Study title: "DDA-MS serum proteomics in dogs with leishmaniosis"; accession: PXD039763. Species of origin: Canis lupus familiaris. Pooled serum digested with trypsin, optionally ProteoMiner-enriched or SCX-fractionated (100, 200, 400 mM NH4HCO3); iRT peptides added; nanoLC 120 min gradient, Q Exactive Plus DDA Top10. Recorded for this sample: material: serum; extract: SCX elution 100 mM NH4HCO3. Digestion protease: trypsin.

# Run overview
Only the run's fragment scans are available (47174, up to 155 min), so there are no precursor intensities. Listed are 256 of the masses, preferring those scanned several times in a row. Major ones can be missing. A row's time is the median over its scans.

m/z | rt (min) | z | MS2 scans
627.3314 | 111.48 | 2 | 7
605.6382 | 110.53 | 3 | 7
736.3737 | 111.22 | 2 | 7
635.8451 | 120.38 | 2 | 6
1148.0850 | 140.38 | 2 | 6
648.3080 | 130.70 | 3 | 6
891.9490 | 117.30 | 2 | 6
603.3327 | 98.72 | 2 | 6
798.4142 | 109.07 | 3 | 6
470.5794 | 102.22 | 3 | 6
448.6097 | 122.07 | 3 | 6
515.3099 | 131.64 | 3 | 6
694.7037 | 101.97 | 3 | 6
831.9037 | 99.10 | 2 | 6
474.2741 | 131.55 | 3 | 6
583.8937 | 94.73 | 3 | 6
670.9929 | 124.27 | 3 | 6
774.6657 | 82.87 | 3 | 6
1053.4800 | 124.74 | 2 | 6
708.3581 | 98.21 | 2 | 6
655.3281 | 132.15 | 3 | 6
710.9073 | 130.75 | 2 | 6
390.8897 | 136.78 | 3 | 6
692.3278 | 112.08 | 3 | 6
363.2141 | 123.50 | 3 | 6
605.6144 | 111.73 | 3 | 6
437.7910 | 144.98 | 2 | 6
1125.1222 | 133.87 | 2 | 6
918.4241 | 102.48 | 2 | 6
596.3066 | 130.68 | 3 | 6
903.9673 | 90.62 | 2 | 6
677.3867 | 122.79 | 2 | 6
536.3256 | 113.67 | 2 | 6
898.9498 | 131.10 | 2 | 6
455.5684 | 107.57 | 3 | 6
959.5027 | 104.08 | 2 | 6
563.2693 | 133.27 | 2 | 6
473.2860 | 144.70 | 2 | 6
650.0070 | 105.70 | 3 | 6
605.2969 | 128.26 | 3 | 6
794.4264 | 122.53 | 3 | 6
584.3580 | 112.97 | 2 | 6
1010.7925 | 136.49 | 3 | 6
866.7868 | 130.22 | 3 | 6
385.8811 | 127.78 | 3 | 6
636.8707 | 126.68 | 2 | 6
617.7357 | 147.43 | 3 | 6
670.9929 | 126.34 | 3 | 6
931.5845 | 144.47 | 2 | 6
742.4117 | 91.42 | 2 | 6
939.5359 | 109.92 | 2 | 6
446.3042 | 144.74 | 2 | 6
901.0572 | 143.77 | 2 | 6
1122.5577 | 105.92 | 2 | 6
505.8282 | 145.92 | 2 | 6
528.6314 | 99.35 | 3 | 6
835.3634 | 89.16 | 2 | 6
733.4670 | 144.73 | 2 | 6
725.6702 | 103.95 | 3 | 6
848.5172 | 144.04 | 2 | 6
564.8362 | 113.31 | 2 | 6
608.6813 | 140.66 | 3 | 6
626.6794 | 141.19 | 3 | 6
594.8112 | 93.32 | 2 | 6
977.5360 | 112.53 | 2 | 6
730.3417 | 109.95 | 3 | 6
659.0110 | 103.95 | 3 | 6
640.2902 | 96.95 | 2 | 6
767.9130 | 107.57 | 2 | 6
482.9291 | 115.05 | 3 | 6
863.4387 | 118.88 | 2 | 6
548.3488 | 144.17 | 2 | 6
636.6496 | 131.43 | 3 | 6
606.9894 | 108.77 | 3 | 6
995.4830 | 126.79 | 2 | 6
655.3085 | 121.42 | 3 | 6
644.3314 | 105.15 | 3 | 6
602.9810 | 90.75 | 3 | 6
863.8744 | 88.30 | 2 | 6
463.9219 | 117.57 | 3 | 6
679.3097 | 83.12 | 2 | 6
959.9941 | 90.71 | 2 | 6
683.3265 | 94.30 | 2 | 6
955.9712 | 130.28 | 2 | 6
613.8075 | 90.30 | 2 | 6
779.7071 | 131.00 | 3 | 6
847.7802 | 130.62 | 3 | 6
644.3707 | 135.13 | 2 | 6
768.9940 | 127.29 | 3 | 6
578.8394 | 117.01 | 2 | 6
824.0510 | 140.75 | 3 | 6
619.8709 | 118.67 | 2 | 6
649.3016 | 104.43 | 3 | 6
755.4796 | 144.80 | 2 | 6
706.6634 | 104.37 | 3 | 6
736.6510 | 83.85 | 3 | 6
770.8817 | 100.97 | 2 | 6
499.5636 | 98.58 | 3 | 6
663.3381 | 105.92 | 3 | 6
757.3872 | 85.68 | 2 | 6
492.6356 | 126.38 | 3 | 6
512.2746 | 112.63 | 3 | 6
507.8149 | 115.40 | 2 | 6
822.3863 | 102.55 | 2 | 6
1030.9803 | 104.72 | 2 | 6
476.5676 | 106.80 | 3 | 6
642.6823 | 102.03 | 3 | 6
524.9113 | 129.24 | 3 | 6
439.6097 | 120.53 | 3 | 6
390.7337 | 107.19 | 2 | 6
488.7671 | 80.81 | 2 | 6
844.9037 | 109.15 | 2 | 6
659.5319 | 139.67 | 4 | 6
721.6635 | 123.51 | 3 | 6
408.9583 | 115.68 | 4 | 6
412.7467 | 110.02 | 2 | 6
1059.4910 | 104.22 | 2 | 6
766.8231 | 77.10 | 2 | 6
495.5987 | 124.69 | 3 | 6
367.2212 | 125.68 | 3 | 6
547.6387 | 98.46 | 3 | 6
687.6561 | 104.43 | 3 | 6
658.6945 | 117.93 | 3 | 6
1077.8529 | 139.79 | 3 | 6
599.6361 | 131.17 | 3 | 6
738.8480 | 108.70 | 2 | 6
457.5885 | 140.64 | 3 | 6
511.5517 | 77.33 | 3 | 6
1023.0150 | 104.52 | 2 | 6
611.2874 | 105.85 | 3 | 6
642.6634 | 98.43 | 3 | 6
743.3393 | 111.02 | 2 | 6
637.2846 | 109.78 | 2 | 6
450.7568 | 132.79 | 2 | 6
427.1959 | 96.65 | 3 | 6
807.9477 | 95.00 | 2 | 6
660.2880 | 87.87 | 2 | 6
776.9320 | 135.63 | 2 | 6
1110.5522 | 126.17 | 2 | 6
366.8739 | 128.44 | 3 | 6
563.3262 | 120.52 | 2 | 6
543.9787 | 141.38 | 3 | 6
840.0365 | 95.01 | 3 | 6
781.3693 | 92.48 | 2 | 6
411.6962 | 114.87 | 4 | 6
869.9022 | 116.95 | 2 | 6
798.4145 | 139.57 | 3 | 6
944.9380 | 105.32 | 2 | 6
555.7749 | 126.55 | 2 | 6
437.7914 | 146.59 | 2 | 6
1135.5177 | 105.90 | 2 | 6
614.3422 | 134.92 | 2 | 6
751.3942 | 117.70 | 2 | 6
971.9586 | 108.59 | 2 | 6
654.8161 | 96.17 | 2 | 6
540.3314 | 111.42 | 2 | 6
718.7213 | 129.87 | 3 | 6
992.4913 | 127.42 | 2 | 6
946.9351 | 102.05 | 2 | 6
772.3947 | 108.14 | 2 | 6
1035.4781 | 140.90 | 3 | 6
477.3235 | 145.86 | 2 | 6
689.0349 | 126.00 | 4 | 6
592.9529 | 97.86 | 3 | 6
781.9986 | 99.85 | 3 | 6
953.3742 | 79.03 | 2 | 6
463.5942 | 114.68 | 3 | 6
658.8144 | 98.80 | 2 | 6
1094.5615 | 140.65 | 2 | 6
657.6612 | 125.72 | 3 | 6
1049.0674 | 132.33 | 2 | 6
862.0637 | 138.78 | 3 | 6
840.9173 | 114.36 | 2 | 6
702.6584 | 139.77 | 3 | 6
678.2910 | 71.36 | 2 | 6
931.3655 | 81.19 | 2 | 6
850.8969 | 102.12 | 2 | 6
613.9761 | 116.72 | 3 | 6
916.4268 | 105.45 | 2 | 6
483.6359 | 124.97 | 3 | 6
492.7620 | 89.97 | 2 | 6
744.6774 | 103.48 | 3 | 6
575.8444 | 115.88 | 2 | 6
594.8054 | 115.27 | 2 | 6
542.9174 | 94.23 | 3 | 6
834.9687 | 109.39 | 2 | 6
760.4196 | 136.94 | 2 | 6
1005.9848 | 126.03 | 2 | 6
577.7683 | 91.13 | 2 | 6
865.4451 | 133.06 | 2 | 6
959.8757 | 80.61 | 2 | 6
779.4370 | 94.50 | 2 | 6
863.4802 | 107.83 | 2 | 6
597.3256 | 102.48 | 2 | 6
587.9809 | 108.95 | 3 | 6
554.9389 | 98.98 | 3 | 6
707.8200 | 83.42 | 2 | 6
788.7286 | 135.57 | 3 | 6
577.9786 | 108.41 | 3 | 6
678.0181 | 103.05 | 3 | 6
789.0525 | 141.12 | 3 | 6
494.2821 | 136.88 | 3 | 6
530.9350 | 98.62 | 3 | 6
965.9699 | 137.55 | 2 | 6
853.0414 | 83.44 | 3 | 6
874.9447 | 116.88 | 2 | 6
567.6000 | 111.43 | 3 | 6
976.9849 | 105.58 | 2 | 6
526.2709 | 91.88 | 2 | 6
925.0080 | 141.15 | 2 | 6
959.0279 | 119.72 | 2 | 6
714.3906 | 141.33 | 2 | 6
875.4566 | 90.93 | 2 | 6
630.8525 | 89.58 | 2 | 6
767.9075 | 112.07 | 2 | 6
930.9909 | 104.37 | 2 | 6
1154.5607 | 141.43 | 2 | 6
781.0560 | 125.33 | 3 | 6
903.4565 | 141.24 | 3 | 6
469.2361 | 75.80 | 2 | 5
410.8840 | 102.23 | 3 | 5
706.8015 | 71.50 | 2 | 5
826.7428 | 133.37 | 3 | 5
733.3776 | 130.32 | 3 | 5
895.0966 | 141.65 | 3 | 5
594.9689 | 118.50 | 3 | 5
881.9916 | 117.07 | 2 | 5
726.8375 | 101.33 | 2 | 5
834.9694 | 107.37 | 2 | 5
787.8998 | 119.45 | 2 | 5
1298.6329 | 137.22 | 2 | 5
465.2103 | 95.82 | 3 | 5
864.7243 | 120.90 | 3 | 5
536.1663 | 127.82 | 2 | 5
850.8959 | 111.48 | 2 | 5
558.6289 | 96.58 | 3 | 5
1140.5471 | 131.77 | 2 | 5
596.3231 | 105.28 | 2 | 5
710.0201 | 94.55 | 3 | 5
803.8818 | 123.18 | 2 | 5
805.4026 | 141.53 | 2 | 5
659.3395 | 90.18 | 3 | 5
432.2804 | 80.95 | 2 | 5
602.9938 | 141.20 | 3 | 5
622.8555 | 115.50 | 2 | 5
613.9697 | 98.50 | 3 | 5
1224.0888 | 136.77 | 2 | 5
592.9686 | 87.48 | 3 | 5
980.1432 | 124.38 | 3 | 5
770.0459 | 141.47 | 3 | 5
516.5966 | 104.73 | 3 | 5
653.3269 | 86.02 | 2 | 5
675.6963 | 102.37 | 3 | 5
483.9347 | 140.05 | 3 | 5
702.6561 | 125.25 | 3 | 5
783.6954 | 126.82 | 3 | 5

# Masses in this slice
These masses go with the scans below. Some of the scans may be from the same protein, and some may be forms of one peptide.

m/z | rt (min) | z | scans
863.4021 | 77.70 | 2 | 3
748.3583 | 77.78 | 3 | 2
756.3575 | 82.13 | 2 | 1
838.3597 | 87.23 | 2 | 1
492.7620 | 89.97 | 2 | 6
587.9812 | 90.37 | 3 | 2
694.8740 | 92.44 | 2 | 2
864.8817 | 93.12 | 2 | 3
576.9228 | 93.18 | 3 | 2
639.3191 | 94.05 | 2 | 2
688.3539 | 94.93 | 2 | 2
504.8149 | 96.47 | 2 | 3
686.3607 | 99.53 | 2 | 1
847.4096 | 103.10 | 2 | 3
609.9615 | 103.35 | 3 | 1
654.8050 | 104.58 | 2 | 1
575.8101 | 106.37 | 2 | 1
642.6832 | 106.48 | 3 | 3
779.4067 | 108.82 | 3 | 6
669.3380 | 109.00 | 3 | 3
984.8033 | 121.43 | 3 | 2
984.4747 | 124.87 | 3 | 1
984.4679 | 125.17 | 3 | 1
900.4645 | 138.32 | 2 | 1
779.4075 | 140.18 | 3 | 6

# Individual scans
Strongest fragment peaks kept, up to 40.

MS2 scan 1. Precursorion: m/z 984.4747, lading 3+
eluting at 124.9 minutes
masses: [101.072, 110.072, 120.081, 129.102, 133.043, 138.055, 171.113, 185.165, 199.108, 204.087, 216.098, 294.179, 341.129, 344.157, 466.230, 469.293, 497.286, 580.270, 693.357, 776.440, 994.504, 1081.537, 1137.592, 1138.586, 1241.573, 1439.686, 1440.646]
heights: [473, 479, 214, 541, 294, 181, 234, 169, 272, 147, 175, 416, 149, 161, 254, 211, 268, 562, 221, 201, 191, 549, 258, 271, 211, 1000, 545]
Assigned peaks:
101.072,imm(Q)
110.072,imm(H)
120.081,imm(F)
129.102,y1-H2O
133.043,imm(C(cam))
171.113,internal PT-CO
185.165,a2
199.108,internal PT
216.098,internal SQ
294.179,y2
344.157,internal SQQ
466.230,y4
469.293,a4
497.286,b4
580.270,y5
693.357,y6
776.440,b7-H2O
994.504,y9
1081.537,y10
1137.592,b10
1138.586,b10 M+1
1241.573,y11
1439.686,y13
Peptide: VLFHPTVSQQQSC[Carbamidomethyl]PTC[Carbamidomethyl]STSLLNGDFK [high]

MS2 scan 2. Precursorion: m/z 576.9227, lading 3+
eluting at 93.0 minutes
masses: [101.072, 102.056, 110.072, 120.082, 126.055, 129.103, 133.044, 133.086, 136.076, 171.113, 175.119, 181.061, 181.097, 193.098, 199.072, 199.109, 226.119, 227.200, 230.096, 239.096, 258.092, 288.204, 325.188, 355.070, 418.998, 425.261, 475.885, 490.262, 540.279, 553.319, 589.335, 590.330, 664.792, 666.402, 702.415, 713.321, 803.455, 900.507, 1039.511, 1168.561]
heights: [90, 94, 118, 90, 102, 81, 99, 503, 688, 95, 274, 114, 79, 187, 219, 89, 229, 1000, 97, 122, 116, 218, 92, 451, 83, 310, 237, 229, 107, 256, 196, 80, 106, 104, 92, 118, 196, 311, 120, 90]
Assigned peaks:
101.072,imm(Q)
102.056,a1
110.072,imm(H)
133.044,imm(C(cam))
175.119,y1
199.072,b2-H2O
288.204,y2
325.188,y5-NH3 2+
425.261,y3
475.885,y11 3+
553.319,y4
664.792,y10 2+
666.402,y5
713.321,y11 2+
1039.511,y8
1168.561,y9
Peptide: ESSPC[Carbamidomethyl]EDEELQHLR [very high]

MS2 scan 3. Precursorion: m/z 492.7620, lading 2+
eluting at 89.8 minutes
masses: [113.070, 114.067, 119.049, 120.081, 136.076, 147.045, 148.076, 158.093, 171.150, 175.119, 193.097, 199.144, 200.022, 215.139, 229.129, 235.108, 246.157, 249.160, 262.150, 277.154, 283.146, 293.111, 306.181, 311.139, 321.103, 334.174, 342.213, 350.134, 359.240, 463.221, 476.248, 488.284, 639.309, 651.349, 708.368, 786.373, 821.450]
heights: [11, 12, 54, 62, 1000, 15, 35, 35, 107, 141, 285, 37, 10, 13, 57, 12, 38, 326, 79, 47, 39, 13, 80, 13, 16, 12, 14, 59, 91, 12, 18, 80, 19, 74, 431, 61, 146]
Assigned peaks:
120.081,imm(F)
136.076,imm(Y)
158.093,y1-NH3
171.150,a2
175.119,y1
199.144,b2
262.150,y2
283.146,internal FY-CO
311.139,internal FY
476.248,y4
639.309,y5
786.373,y6
Peptide: VVFYVDSR [moderate]

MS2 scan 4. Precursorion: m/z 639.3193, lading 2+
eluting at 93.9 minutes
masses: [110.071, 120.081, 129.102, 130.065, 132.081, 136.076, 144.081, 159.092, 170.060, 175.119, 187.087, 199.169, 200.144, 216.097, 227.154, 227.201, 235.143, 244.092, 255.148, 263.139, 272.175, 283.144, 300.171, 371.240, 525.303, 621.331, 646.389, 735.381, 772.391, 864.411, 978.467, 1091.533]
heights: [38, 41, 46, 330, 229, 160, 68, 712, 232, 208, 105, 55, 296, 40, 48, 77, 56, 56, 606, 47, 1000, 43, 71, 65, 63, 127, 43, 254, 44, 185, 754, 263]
Assigned peaks:
136.076,imm(Y)
159.092,imm(W)
175.119,y1
216.097,internal NE-CO
235.143,internal YV-CO
244.092,internal NE
255.148,y2-NH3
263.139,internal YV
272.175,y2
300.171,b2
371.240,y3
621.331,y5
735.381,y6
864.411,y7
978.467,y8
1091.533,y9
Peptide: WLNENSYVPR [very high]

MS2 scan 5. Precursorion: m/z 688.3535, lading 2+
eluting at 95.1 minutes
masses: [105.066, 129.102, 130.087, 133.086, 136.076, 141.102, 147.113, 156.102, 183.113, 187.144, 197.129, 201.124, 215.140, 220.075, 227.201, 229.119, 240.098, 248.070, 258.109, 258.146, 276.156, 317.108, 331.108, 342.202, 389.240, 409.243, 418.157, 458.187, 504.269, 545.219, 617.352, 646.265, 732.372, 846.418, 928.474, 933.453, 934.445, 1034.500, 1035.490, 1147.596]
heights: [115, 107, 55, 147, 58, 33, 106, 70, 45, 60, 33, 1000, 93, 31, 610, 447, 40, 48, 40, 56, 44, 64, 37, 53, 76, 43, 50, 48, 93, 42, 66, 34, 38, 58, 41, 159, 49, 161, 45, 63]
Assigned peaks:
129.102,y1-H2O
130.087,y1-NH3
147.113,y1
187.144,internal LT-CO
197.129,internal LT-H2O
201.124,a2
215.140,internal LT
229.119,b2
258.146,y2-H2O
276.156,y2
317.108,internal SND
342.202,b3
389.240,y3
418.157,internal TSND
458.187,internal NDID
504.269,y4
617.352,y5
732.372,y6
846.418,y7
933.453,y8
1034.500,y9
1147.596,y10
Peptide: DILTSNDIDIEK [very high]

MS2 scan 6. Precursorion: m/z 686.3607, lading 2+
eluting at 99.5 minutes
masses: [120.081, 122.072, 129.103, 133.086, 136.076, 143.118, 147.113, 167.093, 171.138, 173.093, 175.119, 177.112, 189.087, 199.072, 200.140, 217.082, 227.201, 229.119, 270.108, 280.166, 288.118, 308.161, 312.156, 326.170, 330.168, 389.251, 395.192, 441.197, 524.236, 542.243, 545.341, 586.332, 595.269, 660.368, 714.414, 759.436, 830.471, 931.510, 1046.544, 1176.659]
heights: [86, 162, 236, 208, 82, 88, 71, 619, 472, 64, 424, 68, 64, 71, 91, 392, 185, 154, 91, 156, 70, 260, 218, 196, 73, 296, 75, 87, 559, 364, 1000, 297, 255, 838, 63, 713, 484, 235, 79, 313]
Assigned peaks:
173.093,internal TA
175.119,y1
189.087,internal DT-CO
199.072,internal DT-H2O
217.082,internal DT
229.119,internal LD
270.108,internal DTA-H2O
288.118,internal DTA
308.161,b3-H2O
312.156,internal TLD-H2O
326.170,b3
330.168,internal TLD
389.251,y3
441.197,b4
524.236,b5-H2O
542.243,b5
545.341,y5
595.269,b6-H2O
660.368,y6
759.436,y7
830.471,y8
931.510,y9
1046.544,y10
Peptide: [Gln->pyro-Glu]-QTLDTAVDGVTIR [very high]

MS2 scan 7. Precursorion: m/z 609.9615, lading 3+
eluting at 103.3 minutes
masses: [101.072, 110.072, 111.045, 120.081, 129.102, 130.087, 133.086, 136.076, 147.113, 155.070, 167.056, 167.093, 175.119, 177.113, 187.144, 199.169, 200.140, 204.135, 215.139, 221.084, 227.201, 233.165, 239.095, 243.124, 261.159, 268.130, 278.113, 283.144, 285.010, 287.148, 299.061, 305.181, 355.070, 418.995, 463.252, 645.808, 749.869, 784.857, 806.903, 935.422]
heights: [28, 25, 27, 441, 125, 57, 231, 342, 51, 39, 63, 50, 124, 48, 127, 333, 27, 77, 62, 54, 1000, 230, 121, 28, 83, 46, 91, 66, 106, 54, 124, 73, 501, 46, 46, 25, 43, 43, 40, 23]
Assigned peaks:
101.072,imm(Q)
110.072,imm(H)
120.081,imm(F)
129.102,y1-H2O
130.087,y1-NH3
136.076,imm(Y)
147.113,y1
204.135,y2
233.165,a2
261.159,b2
305.181,y3
463.252,y5
645.808,y11 2+
935.422,y8
Peptide: IFYNLQNH[Carbamidomethyl]YDGTTGK [low]; IFYNLQNHYD[Carbamidomethyl]GTTGK [very low]
Same sequence; the site is what is uncertain.

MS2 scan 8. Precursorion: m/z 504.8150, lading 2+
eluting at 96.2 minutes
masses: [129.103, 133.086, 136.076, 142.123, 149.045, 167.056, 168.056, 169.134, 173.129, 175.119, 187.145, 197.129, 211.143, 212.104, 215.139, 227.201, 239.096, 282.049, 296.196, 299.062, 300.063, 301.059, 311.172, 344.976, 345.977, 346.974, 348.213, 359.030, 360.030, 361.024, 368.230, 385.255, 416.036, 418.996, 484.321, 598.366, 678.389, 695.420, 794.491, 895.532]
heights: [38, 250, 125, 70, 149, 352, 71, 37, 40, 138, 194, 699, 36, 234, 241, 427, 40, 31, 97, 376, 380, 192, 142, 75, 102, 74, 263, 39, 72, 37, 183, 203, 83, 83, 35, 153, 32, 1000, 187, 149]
Assigned peaks:
175.119,y1
187.145,a2
197.129,b2-H2O
211.143,internal PI
212.104,internal PN
215.139,b2
296.196,b3-H2O
311.172,internal VPN
348.213,y6 2+
368.230,y3-NH3
385.255,y3
484.321,y4
598.366,y5
678.389,y6-NH3
695.420,y6
794.491,y7
895.532,y8
Peptide: ITVPNVPIR [very high]

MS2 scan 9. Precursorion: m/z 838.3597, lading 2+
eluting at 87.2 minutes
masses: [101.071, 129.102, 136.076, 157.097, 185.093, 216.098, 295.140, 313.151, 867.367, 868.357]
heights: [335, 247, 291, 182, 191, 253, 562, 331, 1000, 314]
Assigned peaks:
101.071,imm(Q)
129.102,y1-H2O
136.076,imm(Y)
157.097,a2
185.093,b2
216.098,internal SQ
295.140,b3-H2O
313.151,b3
867.367,y7
Peptide: PSQFYGEPC[Carbamidomethyl]NFSDK [low]

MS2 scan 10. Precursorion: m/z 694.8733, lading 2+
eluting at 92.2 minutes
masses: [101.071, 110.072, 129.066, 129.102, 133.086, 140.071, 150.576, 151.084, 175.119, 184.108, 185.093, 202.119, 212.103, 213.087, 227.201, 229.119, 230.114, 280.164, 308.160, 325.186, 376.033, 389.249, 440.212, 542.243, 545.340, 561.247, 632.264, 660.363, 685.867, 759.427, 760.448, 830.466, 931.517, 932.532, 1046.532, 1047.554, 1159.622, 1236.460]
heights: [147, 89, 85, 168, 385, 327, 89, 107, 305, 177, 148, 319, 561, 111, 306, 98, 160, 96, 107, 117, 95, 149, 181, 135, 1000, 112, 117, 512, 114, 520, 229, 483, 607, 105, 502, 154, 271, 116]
Relative to scan 6, the neutral mass is about 17.03 Da heavier. The peaks in common include that scan's y1, y3, y5, y6, y7, y8, y9 and y10.
Assigned peaks:
101.071,a1
175.119,y1
202.119,a2
212.103,b2-H2O
213.087,b2-NH3
229.119,internal LD
230.114,b2
325.186,b3-H2O
389.249,y3
440.212,b4-H2O
542.243,b5-NH3
545.340,y5
660.363,y6
685.867,prec-H2O 2+
759.427,y7
830.466,y8
931.517,y9
1046.532,y10
1159.622,y11
Peptide: QTLDTAVDGVTIR [very high]

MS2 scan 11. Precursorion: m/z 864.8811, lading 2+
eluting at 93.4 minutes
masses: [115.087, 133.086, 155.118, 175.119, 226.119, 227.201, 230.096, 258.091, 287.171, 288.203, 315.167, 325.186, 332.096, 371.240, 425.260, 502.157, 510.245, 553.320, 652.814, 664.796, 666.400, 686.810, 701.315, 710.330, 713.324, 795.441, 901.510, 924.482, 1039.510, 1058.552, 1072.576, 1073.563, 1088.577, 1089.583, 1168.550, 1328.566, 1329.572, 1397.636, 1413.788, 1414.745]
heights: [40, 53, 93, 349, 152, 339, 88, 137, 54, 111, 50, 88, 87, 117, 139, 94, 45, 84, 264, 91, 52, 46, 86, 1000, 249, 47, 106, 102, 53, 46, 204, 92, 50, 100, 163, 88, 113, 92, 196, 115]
Same neutral mass as scan 2, in a different charge state and at about the same time. Shared peaks include scan 2's y2, y3, y4, y5, y8, y9, y10 2+ and y11 2+.
Assigned peaks:
175.119,y1
288.203,y2
425.260,y3
502.157,internal PC[Carbamidomethyl]ED
553.320,y4
664.796,y10 2+
666.400,y5
713.324,y11 2+
795.441,y6
924.482,y7
1039.510,y8
1168.550,y9
1328.566,y10
1329.572,y10 M+1
Peptide: ESSPC[Carbamidomethyl]EDEELQHLR [very high]

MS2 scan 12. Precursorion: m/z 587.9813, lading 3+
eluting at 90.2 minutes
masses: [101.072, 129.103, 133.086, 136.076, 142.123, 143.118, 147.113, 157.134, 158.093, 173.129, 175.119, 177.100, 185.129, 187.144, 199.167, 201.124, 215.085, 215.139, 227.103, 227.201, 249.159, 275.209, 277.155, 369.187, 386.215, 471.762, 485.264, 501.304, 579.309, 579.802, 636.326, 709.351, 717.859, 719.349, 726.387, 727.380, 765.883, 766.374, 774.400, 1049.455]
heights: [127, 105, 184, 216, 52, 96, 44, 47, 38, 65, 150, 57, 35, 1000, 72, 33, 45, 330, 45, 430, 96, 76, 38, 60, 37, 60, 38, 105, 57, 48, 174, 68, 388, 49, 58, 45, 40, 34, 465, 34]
Assigned peaks:
136.076,imm(Y)
158.093,y1-NH3
175.119,y1
187.144,a2
215.139,b2
249.159,internal IY-CO
277.155,internal IY
369.187,y3-NH3
386.215,y3
485.264,y9 2+
579.309,y11 2+
636.326,y12 2+
717.859,y13 2+
726.387,y7
765.883,y14-NH3 2+
774.400,y14 2+
Peptide: TIIYNTSSRPSGVPNR [very high]

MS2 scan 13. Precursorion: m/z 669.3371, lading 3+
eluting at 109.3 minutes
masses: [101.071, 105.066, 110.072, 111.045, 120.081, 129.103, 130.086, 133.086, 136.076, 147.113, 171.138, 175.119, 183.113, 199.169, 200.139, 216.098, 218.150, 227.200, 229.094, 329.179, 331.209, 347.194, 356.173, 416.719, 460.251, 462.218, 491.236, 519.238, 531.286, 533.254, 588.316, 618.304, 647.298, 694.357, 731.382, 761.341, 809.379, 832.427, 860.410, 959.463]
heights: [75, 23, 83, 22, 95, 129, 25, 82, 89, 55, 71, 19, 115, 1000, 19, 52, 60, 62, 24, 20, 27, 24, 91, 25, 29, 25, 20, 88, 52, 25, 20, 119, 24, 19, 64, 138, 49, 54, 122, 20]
Assigned peaks:
101.071,imm(Q)
110.072,imm(H)
120.081,imm(F)
129.103,y1-H2O
130.086,y1-NH3
136.076,imm(Y)
147.113,y1
200.139,y2-H2O
218.150,y2
329.179,y3-H2O
347.194,y3
356.173,b3
416.719,b7 2+
462.218,y4
491.236,a4
519.238,b4
533.254,y5
618.304,b5
647.298,y6
731.382,b6
761.341,y7
832.427,b7
860.410,y8
959.463,y9
Peptide: FAHYVITSQVVNNADEAK [very high]

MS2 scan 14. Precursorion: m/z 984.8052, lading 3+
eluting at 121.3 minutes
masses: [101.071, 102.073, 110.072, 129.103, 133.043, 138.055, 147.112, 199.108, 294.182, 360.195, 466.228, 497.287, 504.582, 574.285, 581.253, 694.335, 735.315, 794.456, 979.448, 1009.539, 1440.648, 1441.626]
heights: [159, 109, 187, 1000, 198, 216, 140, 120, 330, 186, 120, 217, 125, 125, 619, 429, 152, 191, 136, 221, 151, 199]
Against scan 1, the neutral mass is about 0.99 Da heavier. Recurring here: that scan's b4, y2 and y4. Moved by the same mass: that scan's y5 to 581.253, y6 to 694.335, y13 to 1440.648.
Assigned peaks:
101.071,imm(Q)
110.072,imm(H)
129.103,y1-H2O
133.043,imm(C(cam))
147.112,y1
199.108,internal PT
294.182,y2
466.228,y4
497.287,b4
581.253,y5
694.335,y6
794.456,b7
979.448,b17 2+
1009.539,b9
1440.648,y13
Peptide: VLFHPTVSQQQSC[Carbamidomethyl]PTC[Carbamidomethyl]STSLLN[Deamidated]GDFK [high]

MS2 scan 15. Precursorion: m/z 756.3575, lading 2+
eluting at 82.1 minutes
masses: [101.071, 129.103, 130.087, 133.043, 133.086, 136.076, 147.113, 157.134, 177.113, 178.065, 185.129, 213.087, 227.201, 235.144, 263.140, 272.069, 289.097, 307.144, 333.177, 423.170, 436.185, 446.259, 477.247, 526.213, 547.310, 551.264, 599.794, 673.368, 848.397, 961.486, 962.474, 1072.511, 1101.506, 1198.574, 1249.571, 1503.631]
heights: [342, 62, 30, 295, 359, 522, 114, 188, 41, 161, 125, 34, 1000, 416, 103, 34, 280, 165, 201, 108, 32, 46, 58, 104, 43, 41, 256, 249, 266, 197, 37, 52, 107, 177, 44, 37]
Assigned peaks:
101.071,imm(Q)
129.103,y1-H2O
130.087,y1-NH3
133.043,imm(C(cam))
136.076,imm(Y)
147.113,y1
235.144,a2
263.140,b2
333.177,y3
423.170,b3
446.259,y4
547.310,y5
848.397,y8
961.486,y9
1072.511,y10-NH3
1249.571,y11
Peptide: YVC[Carbamidomethyl]QIGEDTIGEK [very high]

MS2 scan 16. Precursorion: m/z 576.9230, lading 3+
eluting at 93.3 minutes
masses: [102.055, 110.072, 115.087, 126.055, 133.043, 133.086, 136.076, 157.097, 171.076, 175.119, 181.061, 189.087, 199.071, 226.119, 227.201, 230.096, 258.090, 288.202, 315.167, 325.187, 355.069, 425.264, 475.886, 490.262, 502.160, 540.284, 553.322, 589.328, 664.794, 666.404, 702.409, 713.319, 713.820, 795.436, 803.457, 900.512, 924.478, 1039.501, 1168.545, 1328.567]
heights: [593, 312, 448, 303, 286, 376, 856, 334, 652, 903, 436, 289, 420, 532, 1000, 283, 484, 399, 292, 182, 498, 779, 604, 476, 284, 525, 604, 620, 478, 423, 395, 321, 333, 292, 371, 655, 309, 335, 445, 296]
Same neutral mass as scan 11, at another charge and at about the same time. The peaks in common include that scan's y5, y6, y7, y8, y9, y10, y10 2+ and y11 2+.
Assigned peaks:
102.055,a1
110.072,imm(H)
133.043,imm(C(cam))
175.119,y1
189.087,a2
199.071,b2-H2O
230.096,internal PC[Carbamidomethyl]-CO
258.090,internal PC[Carbamidomethyl]
288.202,y2
325.187,y5-NH3 2+
425.264,y3
502.160,internal PC[Carbamidomethyl]ED
553.322,y4
664.794,y10 2+
666.404,y5
713.319,y11 2+
713.820,y11 2+ M+1
795.436,y6
924.478,y7
1039.501,y8
1168.545,y9
1328.567,y10
Peptide: ESSPC[Carbamidomethyl]EDEELQHLR [very high]

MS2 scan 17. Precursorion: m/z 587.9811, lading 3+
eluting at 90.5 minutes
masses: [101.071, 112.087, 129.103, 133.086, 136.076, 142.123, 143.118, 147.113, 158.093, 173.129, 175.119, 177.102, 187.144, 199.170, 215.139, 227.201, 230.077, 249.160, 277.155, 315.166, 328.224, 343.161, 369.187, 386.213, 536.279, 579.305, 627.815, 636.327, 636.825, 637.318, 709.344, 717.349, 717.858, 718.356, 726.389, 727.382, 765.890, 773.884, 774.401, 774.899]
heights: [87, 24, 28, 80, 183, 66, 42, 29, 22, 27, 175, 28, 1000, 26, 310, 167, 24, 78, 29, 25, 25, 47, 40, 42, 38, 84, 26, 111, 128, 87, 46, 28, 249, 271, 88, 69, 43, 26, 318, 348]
Same precursor as scan 12 and at about the same time. Recurring here: that scan's b2, y1, y3, y7, y11 2+, y12 2+, y13 2+ and y14 2+.
Assigned peaks:
112.087,imm(R-NH3)
136.076,imm(Y)
158.093,y1-NH3
175.119,y1
187.144,a2
215.139,b2
249.160,internal IY-CO
277.155,internal IY
328.224,b3
369.187,y3-NH3
386.213,y3
579.305,y11 2+
627.815,y12-NH3 2+
636.327,y12 2+
636.825,y12 2+ M+1
709.344,y13-NH3 2+
717.858,y13 2+
718.356,y13 2+ M+1
726.389,y7
765.890,y14-NH3 2+
774.401,y14 2+
774.899,y14 2+ M+1
Peptide: TIIYNTSSRPSGVPNR [very high]

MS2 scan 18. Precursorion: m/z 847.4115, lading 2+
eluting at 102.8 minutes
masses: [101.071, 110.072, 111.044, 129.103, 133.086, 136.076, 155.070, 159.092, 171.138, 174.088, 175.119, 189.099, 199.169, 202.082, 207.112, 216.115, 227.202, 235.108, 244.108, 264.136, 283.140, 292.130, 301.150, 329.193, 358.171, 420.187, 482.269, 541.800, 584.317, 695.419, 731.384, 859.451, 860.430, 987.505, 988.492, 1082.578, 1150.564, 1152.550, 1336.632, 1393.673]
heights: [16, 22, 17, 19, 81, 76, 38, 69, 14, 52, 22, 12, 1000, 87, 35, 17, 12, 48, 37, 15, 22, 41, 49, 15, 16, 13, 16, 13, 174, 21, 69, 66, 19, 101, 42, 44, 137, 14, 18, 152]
Assigned peaks:
101.071,imm(Q)
136.076,imm(Y)
159.092,imm(W)
174.088,a2
175.119,y1
202.082,b2
216.115,internal GW-CO
244.108,internal GW
264.136,internal YQ-CO
283.140,b3-H2O
292.130,internal YQ
301.150,b3
329.193,y3
358.171,b4
420.187,internal YQQ
584.317,y6
731.384,y7
859.451,y8
987.505,y9
1150.564,y10
1336.632,y11
1393.673,y12
Peptide: SNVGWYQQFPGTGPR [very high]

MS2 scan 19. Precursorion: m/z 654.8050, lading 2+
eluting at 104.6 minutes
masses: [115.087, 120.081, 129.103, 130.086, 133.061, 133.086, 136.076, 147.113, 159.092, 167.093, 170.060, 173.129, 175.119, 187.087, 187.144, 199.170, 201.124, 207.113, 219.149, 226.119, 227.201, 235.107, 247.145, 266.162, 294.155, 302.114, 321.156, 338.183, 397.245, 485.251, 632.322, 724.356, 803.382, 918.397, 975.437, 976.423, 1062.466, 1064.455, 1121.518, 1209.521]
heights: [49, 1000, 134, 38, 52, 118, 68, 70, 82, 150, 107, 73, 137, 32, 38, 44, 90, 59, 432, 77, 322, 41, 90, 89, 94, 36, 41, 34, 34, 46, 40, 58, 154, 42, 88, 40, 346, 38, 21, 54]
Assigned peaks:
120.081,imm(F)
136.076,imm(Y)
175.119,y1
207.113,internal FS-CO
219.149,a2
235.107,internal FS
247.145,b2
321.156,y2-NH3
338.183,y2
485.251,y3
632.322,y4
803.382,y6
918.397,y7
975.437,y8
1062.466,y9
1209.521,y10
Peptide: VFSGDGNFFYR [very high]

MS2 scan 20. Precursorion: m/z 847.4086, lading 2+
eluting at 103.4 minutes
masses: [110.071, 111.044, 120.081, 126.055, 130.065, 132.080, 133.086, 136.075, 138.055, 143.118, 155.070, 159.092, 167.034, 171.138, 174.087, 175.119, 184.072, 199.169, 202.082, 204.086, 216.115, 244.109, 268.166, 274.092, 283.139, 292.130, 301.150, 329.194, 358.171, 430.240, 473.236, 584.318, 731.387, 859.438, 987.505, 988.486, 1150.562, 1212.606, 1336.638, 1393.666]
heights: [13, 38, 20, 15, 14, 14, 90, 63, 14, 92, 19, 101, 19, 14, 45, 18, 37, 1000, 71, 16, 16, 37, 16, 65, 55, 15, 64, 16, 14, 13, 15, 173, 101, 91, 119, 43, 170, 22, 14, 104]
The same precursor as scan 18. Recurring here: that scan's y3, y6, y7, y8, y9, y10, y11 and y12.
Assigned peaks:
120.081,imm(F)
136.075,imm(Y)
159.092,imm(W)
174.087,a2
175.119,y1
184.072,b2-H2O
202.082,b2
216.115,internal GW-CO
244.109,internal GW
283.139,b3-H2O
292.130,internal YQ
301.150,b3
329.194,y3
358.171,b4
430.240,y4
584.318,y6
731.387,y7
859.438,y8
987.505,y9
1150.562,y10
1336.638,y11
1393.666,y12
Peptide: SNVGWYQQFPGTGPR [very high]

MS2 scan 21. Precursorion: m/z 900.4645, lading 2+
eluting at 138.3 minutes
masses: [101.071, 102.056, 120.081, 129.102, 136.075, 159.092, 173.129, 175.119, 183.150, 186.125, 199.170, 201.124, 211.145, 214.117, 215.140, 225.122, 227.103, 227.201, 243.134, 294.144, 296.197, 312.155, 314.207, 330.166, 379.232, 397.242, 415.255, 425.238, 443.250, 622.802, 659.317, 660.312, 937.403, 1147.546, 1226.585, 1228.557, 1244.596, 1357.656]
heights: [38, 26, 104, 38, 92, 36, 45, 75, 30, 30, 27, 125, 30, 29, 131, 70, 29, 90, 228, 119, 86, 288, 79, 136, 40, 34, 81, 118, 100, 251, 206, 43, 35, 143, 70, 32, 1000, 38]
Assigned peaks:
102.056,a1
136.075,imm(Y)
173.129,internal LS-CO
175.119,y1
183.150,internal LP-CO
201.124,internal LS
211.145,internal LP
215.140,a2
225.122,b2-H2O
243.134,b2
296.197,internal LSL-H2O
312.155,b3-H2O
314.207,internal LSL
330.166,b3
415.255,a4
425.238,b4-H2O
443.250,b4
622.802,y10 2+
659.317,y5
937.403,y7
1147.546,y9
1226.585,y10-H2O
1244.596,y10
Peptide: ELSLLPPLYDYSAYR [very high]

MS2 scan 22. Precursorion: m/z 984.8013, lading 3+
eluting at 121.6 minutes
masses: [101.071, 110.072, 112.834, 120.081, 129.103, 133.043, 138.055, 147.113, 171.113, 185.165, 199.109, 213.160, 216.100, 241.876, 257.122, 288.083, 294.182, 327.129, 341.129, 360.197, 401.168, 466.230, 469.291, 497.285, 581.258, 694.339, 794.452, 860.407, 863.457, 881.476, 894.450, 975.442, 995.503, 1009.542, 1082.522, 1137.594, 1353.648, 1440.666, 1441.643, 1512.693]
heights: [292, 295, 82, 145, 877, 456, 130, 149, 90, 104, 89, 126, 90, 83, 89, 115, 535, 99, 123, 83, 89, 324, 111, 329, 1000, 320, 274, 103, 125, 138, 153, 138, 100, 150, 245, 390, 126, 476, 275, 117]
Same precursor as scan 14 and at about the same time. Shared peaks include scan 14's b7, b9, y1, y2, y4, y5, y6 and y13.
Assigned peaks:
101.071,imm(Q)
110.072,imm(H)
120.081,imm(F)
129.103,y1-H2O
133.043,imm(C(cam))
147.113,y1
171.113,internal PT-CO
185.165,a2
199.109,internal PT
213.160,b2
216.100,internal SQ
257.122,internal QQ
288.083,internal N[Deamidated]GD
294.182,y2
401.168,internal LN[Deamidated]GD
466.230,y4
469.291,a4
497.285,b4
581.258,y5
694.339,y6
794.452,b7
881.476,b8
894.450,y8
995.503,y9
1009.542,b9
1082.522,y10
1137.594,b10
1440.666,y13
Peptide: VLFHPTVSQQQSC[Carbamidomethyl]PTC[Carbamidomethyl]STSLLN[Deamidated]GDFK [very high]

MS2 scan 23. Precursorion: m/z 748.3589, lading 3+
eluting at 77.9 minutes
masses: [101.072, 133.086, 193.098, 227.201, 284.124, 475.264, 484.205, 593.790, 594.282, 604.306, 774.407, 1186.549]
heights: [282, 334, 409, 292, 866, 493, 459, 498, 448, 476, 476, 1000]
Assigned peaks:
101.072,imm(Q)
284.124,internal PGE
475.264,y4
484.205,internal PGEEA
593.790,y11 2+
604.306,y5
774.407,y7
Peptide: GSQDVSQVNAAPGEEAVESNVR [low]

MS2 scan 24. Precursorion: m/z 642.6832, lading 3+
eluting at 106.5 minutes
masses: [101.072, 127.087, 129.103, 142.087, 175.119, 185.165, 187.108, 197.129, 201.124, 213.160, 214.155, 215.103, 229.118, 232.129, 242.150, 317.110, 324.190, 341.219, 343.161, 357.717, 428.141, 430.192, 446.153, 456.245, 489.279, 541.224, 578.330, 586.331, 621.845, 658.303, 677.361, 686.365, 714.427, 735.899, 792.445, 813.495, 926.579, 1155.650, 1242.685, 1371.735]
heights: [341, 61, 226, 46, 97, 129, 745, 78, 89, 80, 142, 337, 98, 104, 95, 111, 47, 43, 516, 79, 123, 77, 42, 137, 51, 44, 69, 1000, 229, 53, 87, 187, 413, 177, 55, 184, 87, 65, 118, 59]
Assigned peaks:
175.119,y1
185.165,internal LV-CO
201.124,a2
213.160,internal LV
229.118,b2
317.110,internal SGGD
343.161,b3
357.717,y7 2+
456.245,b4
489.279,y5
578.330,y12 2+
586.331,y6
621.845,y13 2+
677.361,y14-H2O 2+
686.365,y14 2+
714.427,y7
735.899,y15 2+
792.445,y16 2+
813.495,y8
926.579,y9
1155.650,y12
1242.685,y13
1371.735,y14
Peptide: EVNLVESGGDLVKPGGSLR [moderate]

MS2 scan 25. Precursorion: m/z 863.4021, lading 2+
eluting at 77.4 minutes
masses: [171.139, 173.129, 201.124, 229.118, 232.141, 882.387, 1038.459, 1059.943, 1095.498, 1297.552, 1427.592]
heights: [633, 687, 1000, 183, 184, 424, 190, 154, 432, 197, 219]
Assigned peaks:
173.129,a2
201.124,b2
229.118,internal VE
232.141,y2
882.387,y7
1038.459,y9
1095.498,y10
1297.552,y12
Peptide: SLVESDGGVTEQYEGR [high]

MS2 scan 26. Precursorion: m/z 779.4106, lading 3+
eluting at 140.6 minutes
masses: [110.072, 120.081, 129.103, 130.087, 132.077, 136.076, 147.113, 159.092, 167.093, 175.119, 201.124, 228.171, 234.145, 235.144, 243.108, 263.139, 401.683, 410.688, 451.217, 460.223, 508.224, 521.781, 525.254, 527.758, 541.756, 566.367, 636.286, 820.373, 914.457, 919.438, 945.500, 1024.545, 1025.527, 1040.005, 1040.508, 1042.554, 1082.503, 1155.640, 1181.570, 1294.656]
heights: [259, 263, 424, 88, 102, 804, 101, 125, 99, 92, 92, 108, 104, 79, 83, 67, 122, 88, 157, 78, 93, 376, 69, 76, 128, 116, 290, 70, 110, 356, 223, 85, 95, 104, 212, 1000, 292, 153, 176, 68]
Assigned peaks:
120.081,imm(F)
175.119,y1
521.781,y8 2+
919.438,b15-NH3 2+
945.500,y7
1024.545,y17 2+
1025.527,y8-NH3
1042.554,y8
1155.640,y9
1181.570,b10
1294.656,b11
Peptide: [Carbamidomethyl]-AC[Carbamidomethyl]PNVLTPDRIPRFC[Carbamidomethyl]IPPR [very low]

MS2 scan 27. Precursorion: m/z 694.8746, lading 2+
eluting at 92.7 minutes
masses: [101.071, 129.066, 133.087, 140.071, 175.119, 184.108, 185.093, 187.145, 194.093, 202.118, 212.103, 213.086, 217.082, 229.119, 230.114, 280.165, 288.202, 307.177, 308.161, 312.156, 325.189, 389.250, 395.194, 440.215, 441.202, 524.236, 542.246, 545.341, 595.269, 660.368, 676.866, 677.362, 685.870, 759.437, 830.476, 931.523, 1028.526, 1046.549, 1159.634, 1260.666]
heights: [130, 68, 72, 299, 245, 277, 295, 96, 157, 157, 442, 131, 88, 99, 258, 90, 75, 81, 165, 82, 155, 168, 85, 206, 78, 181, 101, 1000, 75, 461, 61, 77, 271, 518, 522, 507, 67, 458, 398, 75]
Same precursor as scan 10 and at about the same time. Recurring here: that scan's y3, y5, y6, y7, y8, y9, y10 and y11.
Assigned peaks:
101.071,a1
175.119,y1
202.118,a2
212.103,b2-H2O
213.086,b2-NH3
217.082,internal DT
229.119,internal LD
230.114,b2
288.202,y2
325.189,b3-H2O
389.250,y3
440.215,b4-H2O
441.202,b4-NH3
542.246,b5-NH3
545.341,y5
660.368,y6
685.870,prec-H2O 2+
759.437,y7
830.476,y8
931.523,y9
1046.549,y10
1159.634,y11
Peptide: QTLDTAVDGVTIR [very high]

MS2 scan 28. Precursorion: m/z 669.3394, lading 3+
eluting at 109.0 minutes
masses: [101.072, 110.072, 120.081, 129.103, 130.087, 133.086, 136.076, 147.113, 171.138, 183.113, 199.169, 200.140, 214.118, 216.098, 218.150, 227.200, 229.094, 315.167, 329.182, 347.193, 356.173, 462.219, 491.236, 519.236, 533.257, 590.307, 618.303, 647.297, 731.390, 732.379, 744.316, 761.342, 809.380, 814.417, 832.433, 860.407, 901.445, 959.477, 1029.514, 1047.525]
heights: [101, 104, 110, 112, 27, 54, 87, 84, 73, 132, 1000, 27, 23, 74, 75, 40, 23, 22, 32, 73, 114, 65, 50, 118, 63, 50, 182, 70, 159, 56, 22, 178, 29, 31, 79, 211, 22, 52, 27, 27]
The same precursor as scan 13 and at about the same time. The peaks in common include scan 13's y2, y3, y4, y5, y6, y7, y8 and y9.
Assigned peaks:
101.072,imm(Q)
110.072,imm(H)
120.081,imm(F)
129.103,y1-H2O
130.087,y1-NH3
136.076,imm(Y)
147.113,y1
200.140,y2-H2O
214.118,internal VN
216.098,internal SQ
218.150,y2
229.094,internal NN
315.167,internal SQV
329.182,y3-H2O
347.193,y3
356.173,b3
462.219,y4
491.236,a4
519.236,b4
533.257,y5
590.307,a5
618.303,b5
647.297,y6
731.390,b6
744.316,y7-NH3
761.342,y7
814.417,b7-H2O
832.433,b7
860.407,y8
959.477,y9
1029.514,b9-H2O
1047.525,b9
Peptide: FAHYVITSQVVNNADEAK [very high]

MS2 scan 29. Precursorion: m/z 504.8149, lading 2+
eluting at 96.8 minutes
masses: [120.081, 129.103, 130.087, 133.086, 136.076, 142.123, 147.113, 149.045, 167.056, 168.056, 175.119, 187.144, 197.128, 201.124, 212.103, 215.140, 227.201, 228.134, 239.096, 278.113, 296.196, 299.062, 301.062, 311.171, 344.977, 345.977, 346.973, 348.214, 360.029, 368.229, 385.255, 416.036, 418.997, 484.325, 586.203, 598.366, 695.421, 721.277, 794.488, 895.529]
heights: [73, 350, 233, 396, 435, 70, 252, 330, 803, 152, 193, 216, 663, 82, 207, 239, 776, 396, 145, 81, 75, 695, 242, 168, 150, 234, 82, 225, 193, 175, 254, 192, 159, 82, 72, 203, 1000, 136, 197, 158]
Same precursor as scan 8. Recurring here: scan 8's y1, y3, y4, y5, y6, y6 2+, y7 and y8.
Assigned peaks:
175.119,y1
187.144,a2
197.128,b2-H2O
215.140,b2
296.196,b3-H2O
311.171,internal VPN
348.214,y6 2+
368.229,y3-NH3
385.255,y3
484.325,y4
598.366,y5
695.421,y6
794.488,y7
895.529,y8
Peptide: ITVPNVPIR [very high]

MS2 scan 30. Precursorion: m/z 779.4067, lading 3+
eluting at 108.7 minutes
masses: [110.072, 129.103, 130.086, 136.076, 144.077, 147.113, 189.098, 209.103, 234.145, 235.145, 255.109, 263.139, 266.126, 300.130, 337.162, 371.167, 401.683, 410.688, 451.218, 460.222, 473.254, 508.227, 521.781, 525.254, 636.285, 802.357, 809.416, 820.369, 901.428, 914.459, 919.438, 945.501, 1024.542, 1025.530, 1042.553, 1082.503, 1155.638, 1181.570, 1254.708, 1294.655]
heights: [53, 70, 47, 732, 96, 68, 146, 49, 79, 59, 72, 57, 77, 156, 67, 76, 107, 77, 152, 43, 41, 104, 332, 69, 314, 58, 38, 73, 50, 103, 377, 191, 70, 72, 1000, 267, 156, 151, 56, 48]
Assigned peaks: none made
Peptide: no peptide assigned

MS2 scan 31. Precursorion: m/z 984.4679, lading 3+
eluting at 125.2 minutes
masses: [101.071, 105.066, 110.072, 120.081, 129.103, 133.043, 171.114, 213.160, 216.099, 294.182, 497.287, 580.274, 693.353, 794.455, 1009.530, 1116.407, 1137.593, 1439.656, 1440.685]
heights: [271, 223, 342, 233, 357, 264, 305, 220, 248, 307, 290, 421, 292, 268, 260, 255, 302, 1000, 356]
The same precursor as scan 1 and at about the same time. Shared peaks include that scan's b4, b10, y2, y5, y6 and y13.
Assigned peaks:
101.071,imm(Q)
110.072,imm(H)
120.081,imm(F)
129.103,y1-H2O
133.043,imm(C(cam))
213.160,b2
216.099,internal SQ
294.182,y2
497.287,b4
580.274,y5
693.353,y6
794.455,b7
1009.530,b9
1137.593,b10
1439.656,y13
Peptide: VLFHPTVSQQQSC[Carbamidomethyl]PTC[Carbamidomethyl]STSLLNGDFK [high]

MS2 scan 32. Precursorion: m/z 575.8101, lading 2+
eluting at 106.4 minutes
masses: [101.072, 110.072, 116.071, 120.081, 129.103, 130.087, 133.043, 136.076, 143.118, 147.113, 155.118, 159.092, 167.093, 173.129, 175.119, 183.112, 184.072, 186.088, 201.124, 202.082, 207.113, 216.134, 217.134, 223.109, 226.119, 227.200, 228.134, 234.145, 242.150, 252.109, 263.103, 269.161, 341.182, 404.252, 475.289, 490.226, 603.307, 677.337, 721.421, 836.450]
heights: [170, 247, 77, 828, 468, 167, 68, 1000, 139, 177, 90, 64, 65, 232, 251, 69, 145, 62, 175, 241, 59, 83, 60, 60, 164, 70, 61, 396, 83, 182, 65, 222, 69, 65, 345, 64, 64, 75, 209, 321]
Assigned peaks:
120.081,imm(F)
129.103,y1-H2O
130.087,y1-NH3
147.113,y1
184.072,b3-H2O
202.082,b3
216.134,y2-H2O
228.134,internal VAG
234.145,y2
242.150,internal AGL
404.252,y4
475.289,y5
721.421,y7
836.450,y8
Peptide: GGSLDFVAGLSK [very high]

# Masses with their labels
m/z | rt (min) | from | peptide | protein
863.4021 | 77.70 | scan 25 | SLVESDGGVTEQYEGR | PIGR
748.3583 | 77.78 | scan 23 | GSQDVSQVNAAPGEEAVESNVR (uncertain) | PIGR, if the peptide is right
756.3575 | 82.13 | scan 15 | YVC[Carbamidomethyl]QIGEDTIGEK | PIGR
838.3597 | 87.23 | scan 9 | PSQFYGEPC[Carbamidomethyl]NFSDK (uncertain) | C8B, if the peptide is right
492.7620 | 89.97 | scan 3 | VVFYVDSR (uncertain) | Complement component C7 (A0A8P0T2K7), if the peptide is right
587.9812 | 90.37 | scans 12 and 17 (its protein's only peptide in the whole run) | TIIYNTSSRPSGVPNR | Ig-like domain-containing protein (A0A8C0S8V6) (rests on one peptide)
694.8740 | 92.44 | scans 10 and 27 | QTLDTAVDGVTIR | ITIH1
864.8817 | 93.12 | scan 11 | ESSPC[Carbamidomethyl]EDEELQHLR | Complement component C7 (A0A8P0T2K7)
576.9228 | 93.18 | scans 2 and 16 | ESSPC[Carbamidomethyl]EDEELQHLR | Complement component C7 (A0A8P0T2K7)
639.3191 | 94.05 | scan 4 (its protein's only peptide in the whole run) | WLNENSYVPR | TFRC (rests on one peptide)
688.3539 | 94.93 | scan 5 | DILTSNDIDIEK | APOD
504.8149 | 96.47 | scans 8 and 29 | ITVPNVPIR | ADIPOQ
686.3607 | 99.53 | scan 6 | [Gln->pyro-Glu]-QTLDTAVDGVTIR | ITIH1
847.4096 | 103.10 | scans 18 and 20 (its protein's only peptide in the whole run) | SNVGWYQQFPGTGPR | Ig-like domain-containing protein (A0A8C0NVK3) (rests on one peptide)
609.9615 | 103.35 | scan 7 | IFYNLQNH[Carbamidomethyl]YDGTTGK (uncertain) | ADIPOQ, if the peptide is right
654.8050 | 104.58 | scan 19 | VFSGDGNFFYR | Complement component C7 (A0A8P0T2K7)
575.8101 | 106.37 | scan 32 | GGSLDFVAGLSK | Complement component C7 (A0A8P0T2K7)
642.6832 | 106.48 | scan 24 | EVNLVESGGDLVKPGGSLR (uncertain) | -
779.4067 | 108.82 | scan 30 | not assigned | -
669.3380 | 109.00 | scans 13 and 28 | FAHYVITSQVVNNADEAK | ITIH1
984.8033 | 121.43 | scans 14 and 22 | VLFHPTVSQQQSC[Carbamidomethyl]PTC[Carbamidomethyl]STSLLN[Deamidated]GDFK | ITIH1
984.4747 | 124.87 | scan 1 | VLFHPTVSQQQSC[Carbamidomethyl]PTC[Carbamidomethyl]STSLLNGDFK | ITIH1
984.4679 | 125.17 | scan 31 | VLFHPTVSQQQSC[Carbamidomethyl]PTC[Carbamidomethyl]STSLLNGDFK | ITIH1
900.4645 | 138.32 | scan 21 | ELSLLPPLYDYSAYR | Complement component C7 (A0A8P0T2K7)
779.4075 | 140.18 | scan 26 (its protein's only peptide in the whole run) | [Carbamidomethyl]-AC[Carbamidomethyl]PNVLTPDRIPRFC[Carbamidomethyl]IPPR (only a guess) | C2 domain-containing protein (A0A8I3PPB9), if the peptide is right (rests on one peptide)

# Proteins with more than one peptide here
- Scans 1, 6, 10, 13, 14, 22, 27, 28 and 31: 3 peptides of Inter-alpha-trypsin inhibitor heavy chain H1 (ITIH1, A0A8I3Q1V1). These scans cover residues 41-53, 65-82 and 231-256 of its 910 residues.
- Scans 2, 11, 16, 19, 21 and 32: 4 peptides of Complement component C7 (C7, A0A8P0T2K7). These scans cover residues 168-178, 279-293, 380-391 and 542-555 of its 863 residues. Scan 3 may belong here too.
- Scans 15 and 25: 2 peptides of Polymeric immunoglobulin receptor (PIGR, A0A8C0NZ07). These scans cover residues 218-230 and 396-411 of its 762 residues. Scan 23 may belong here too.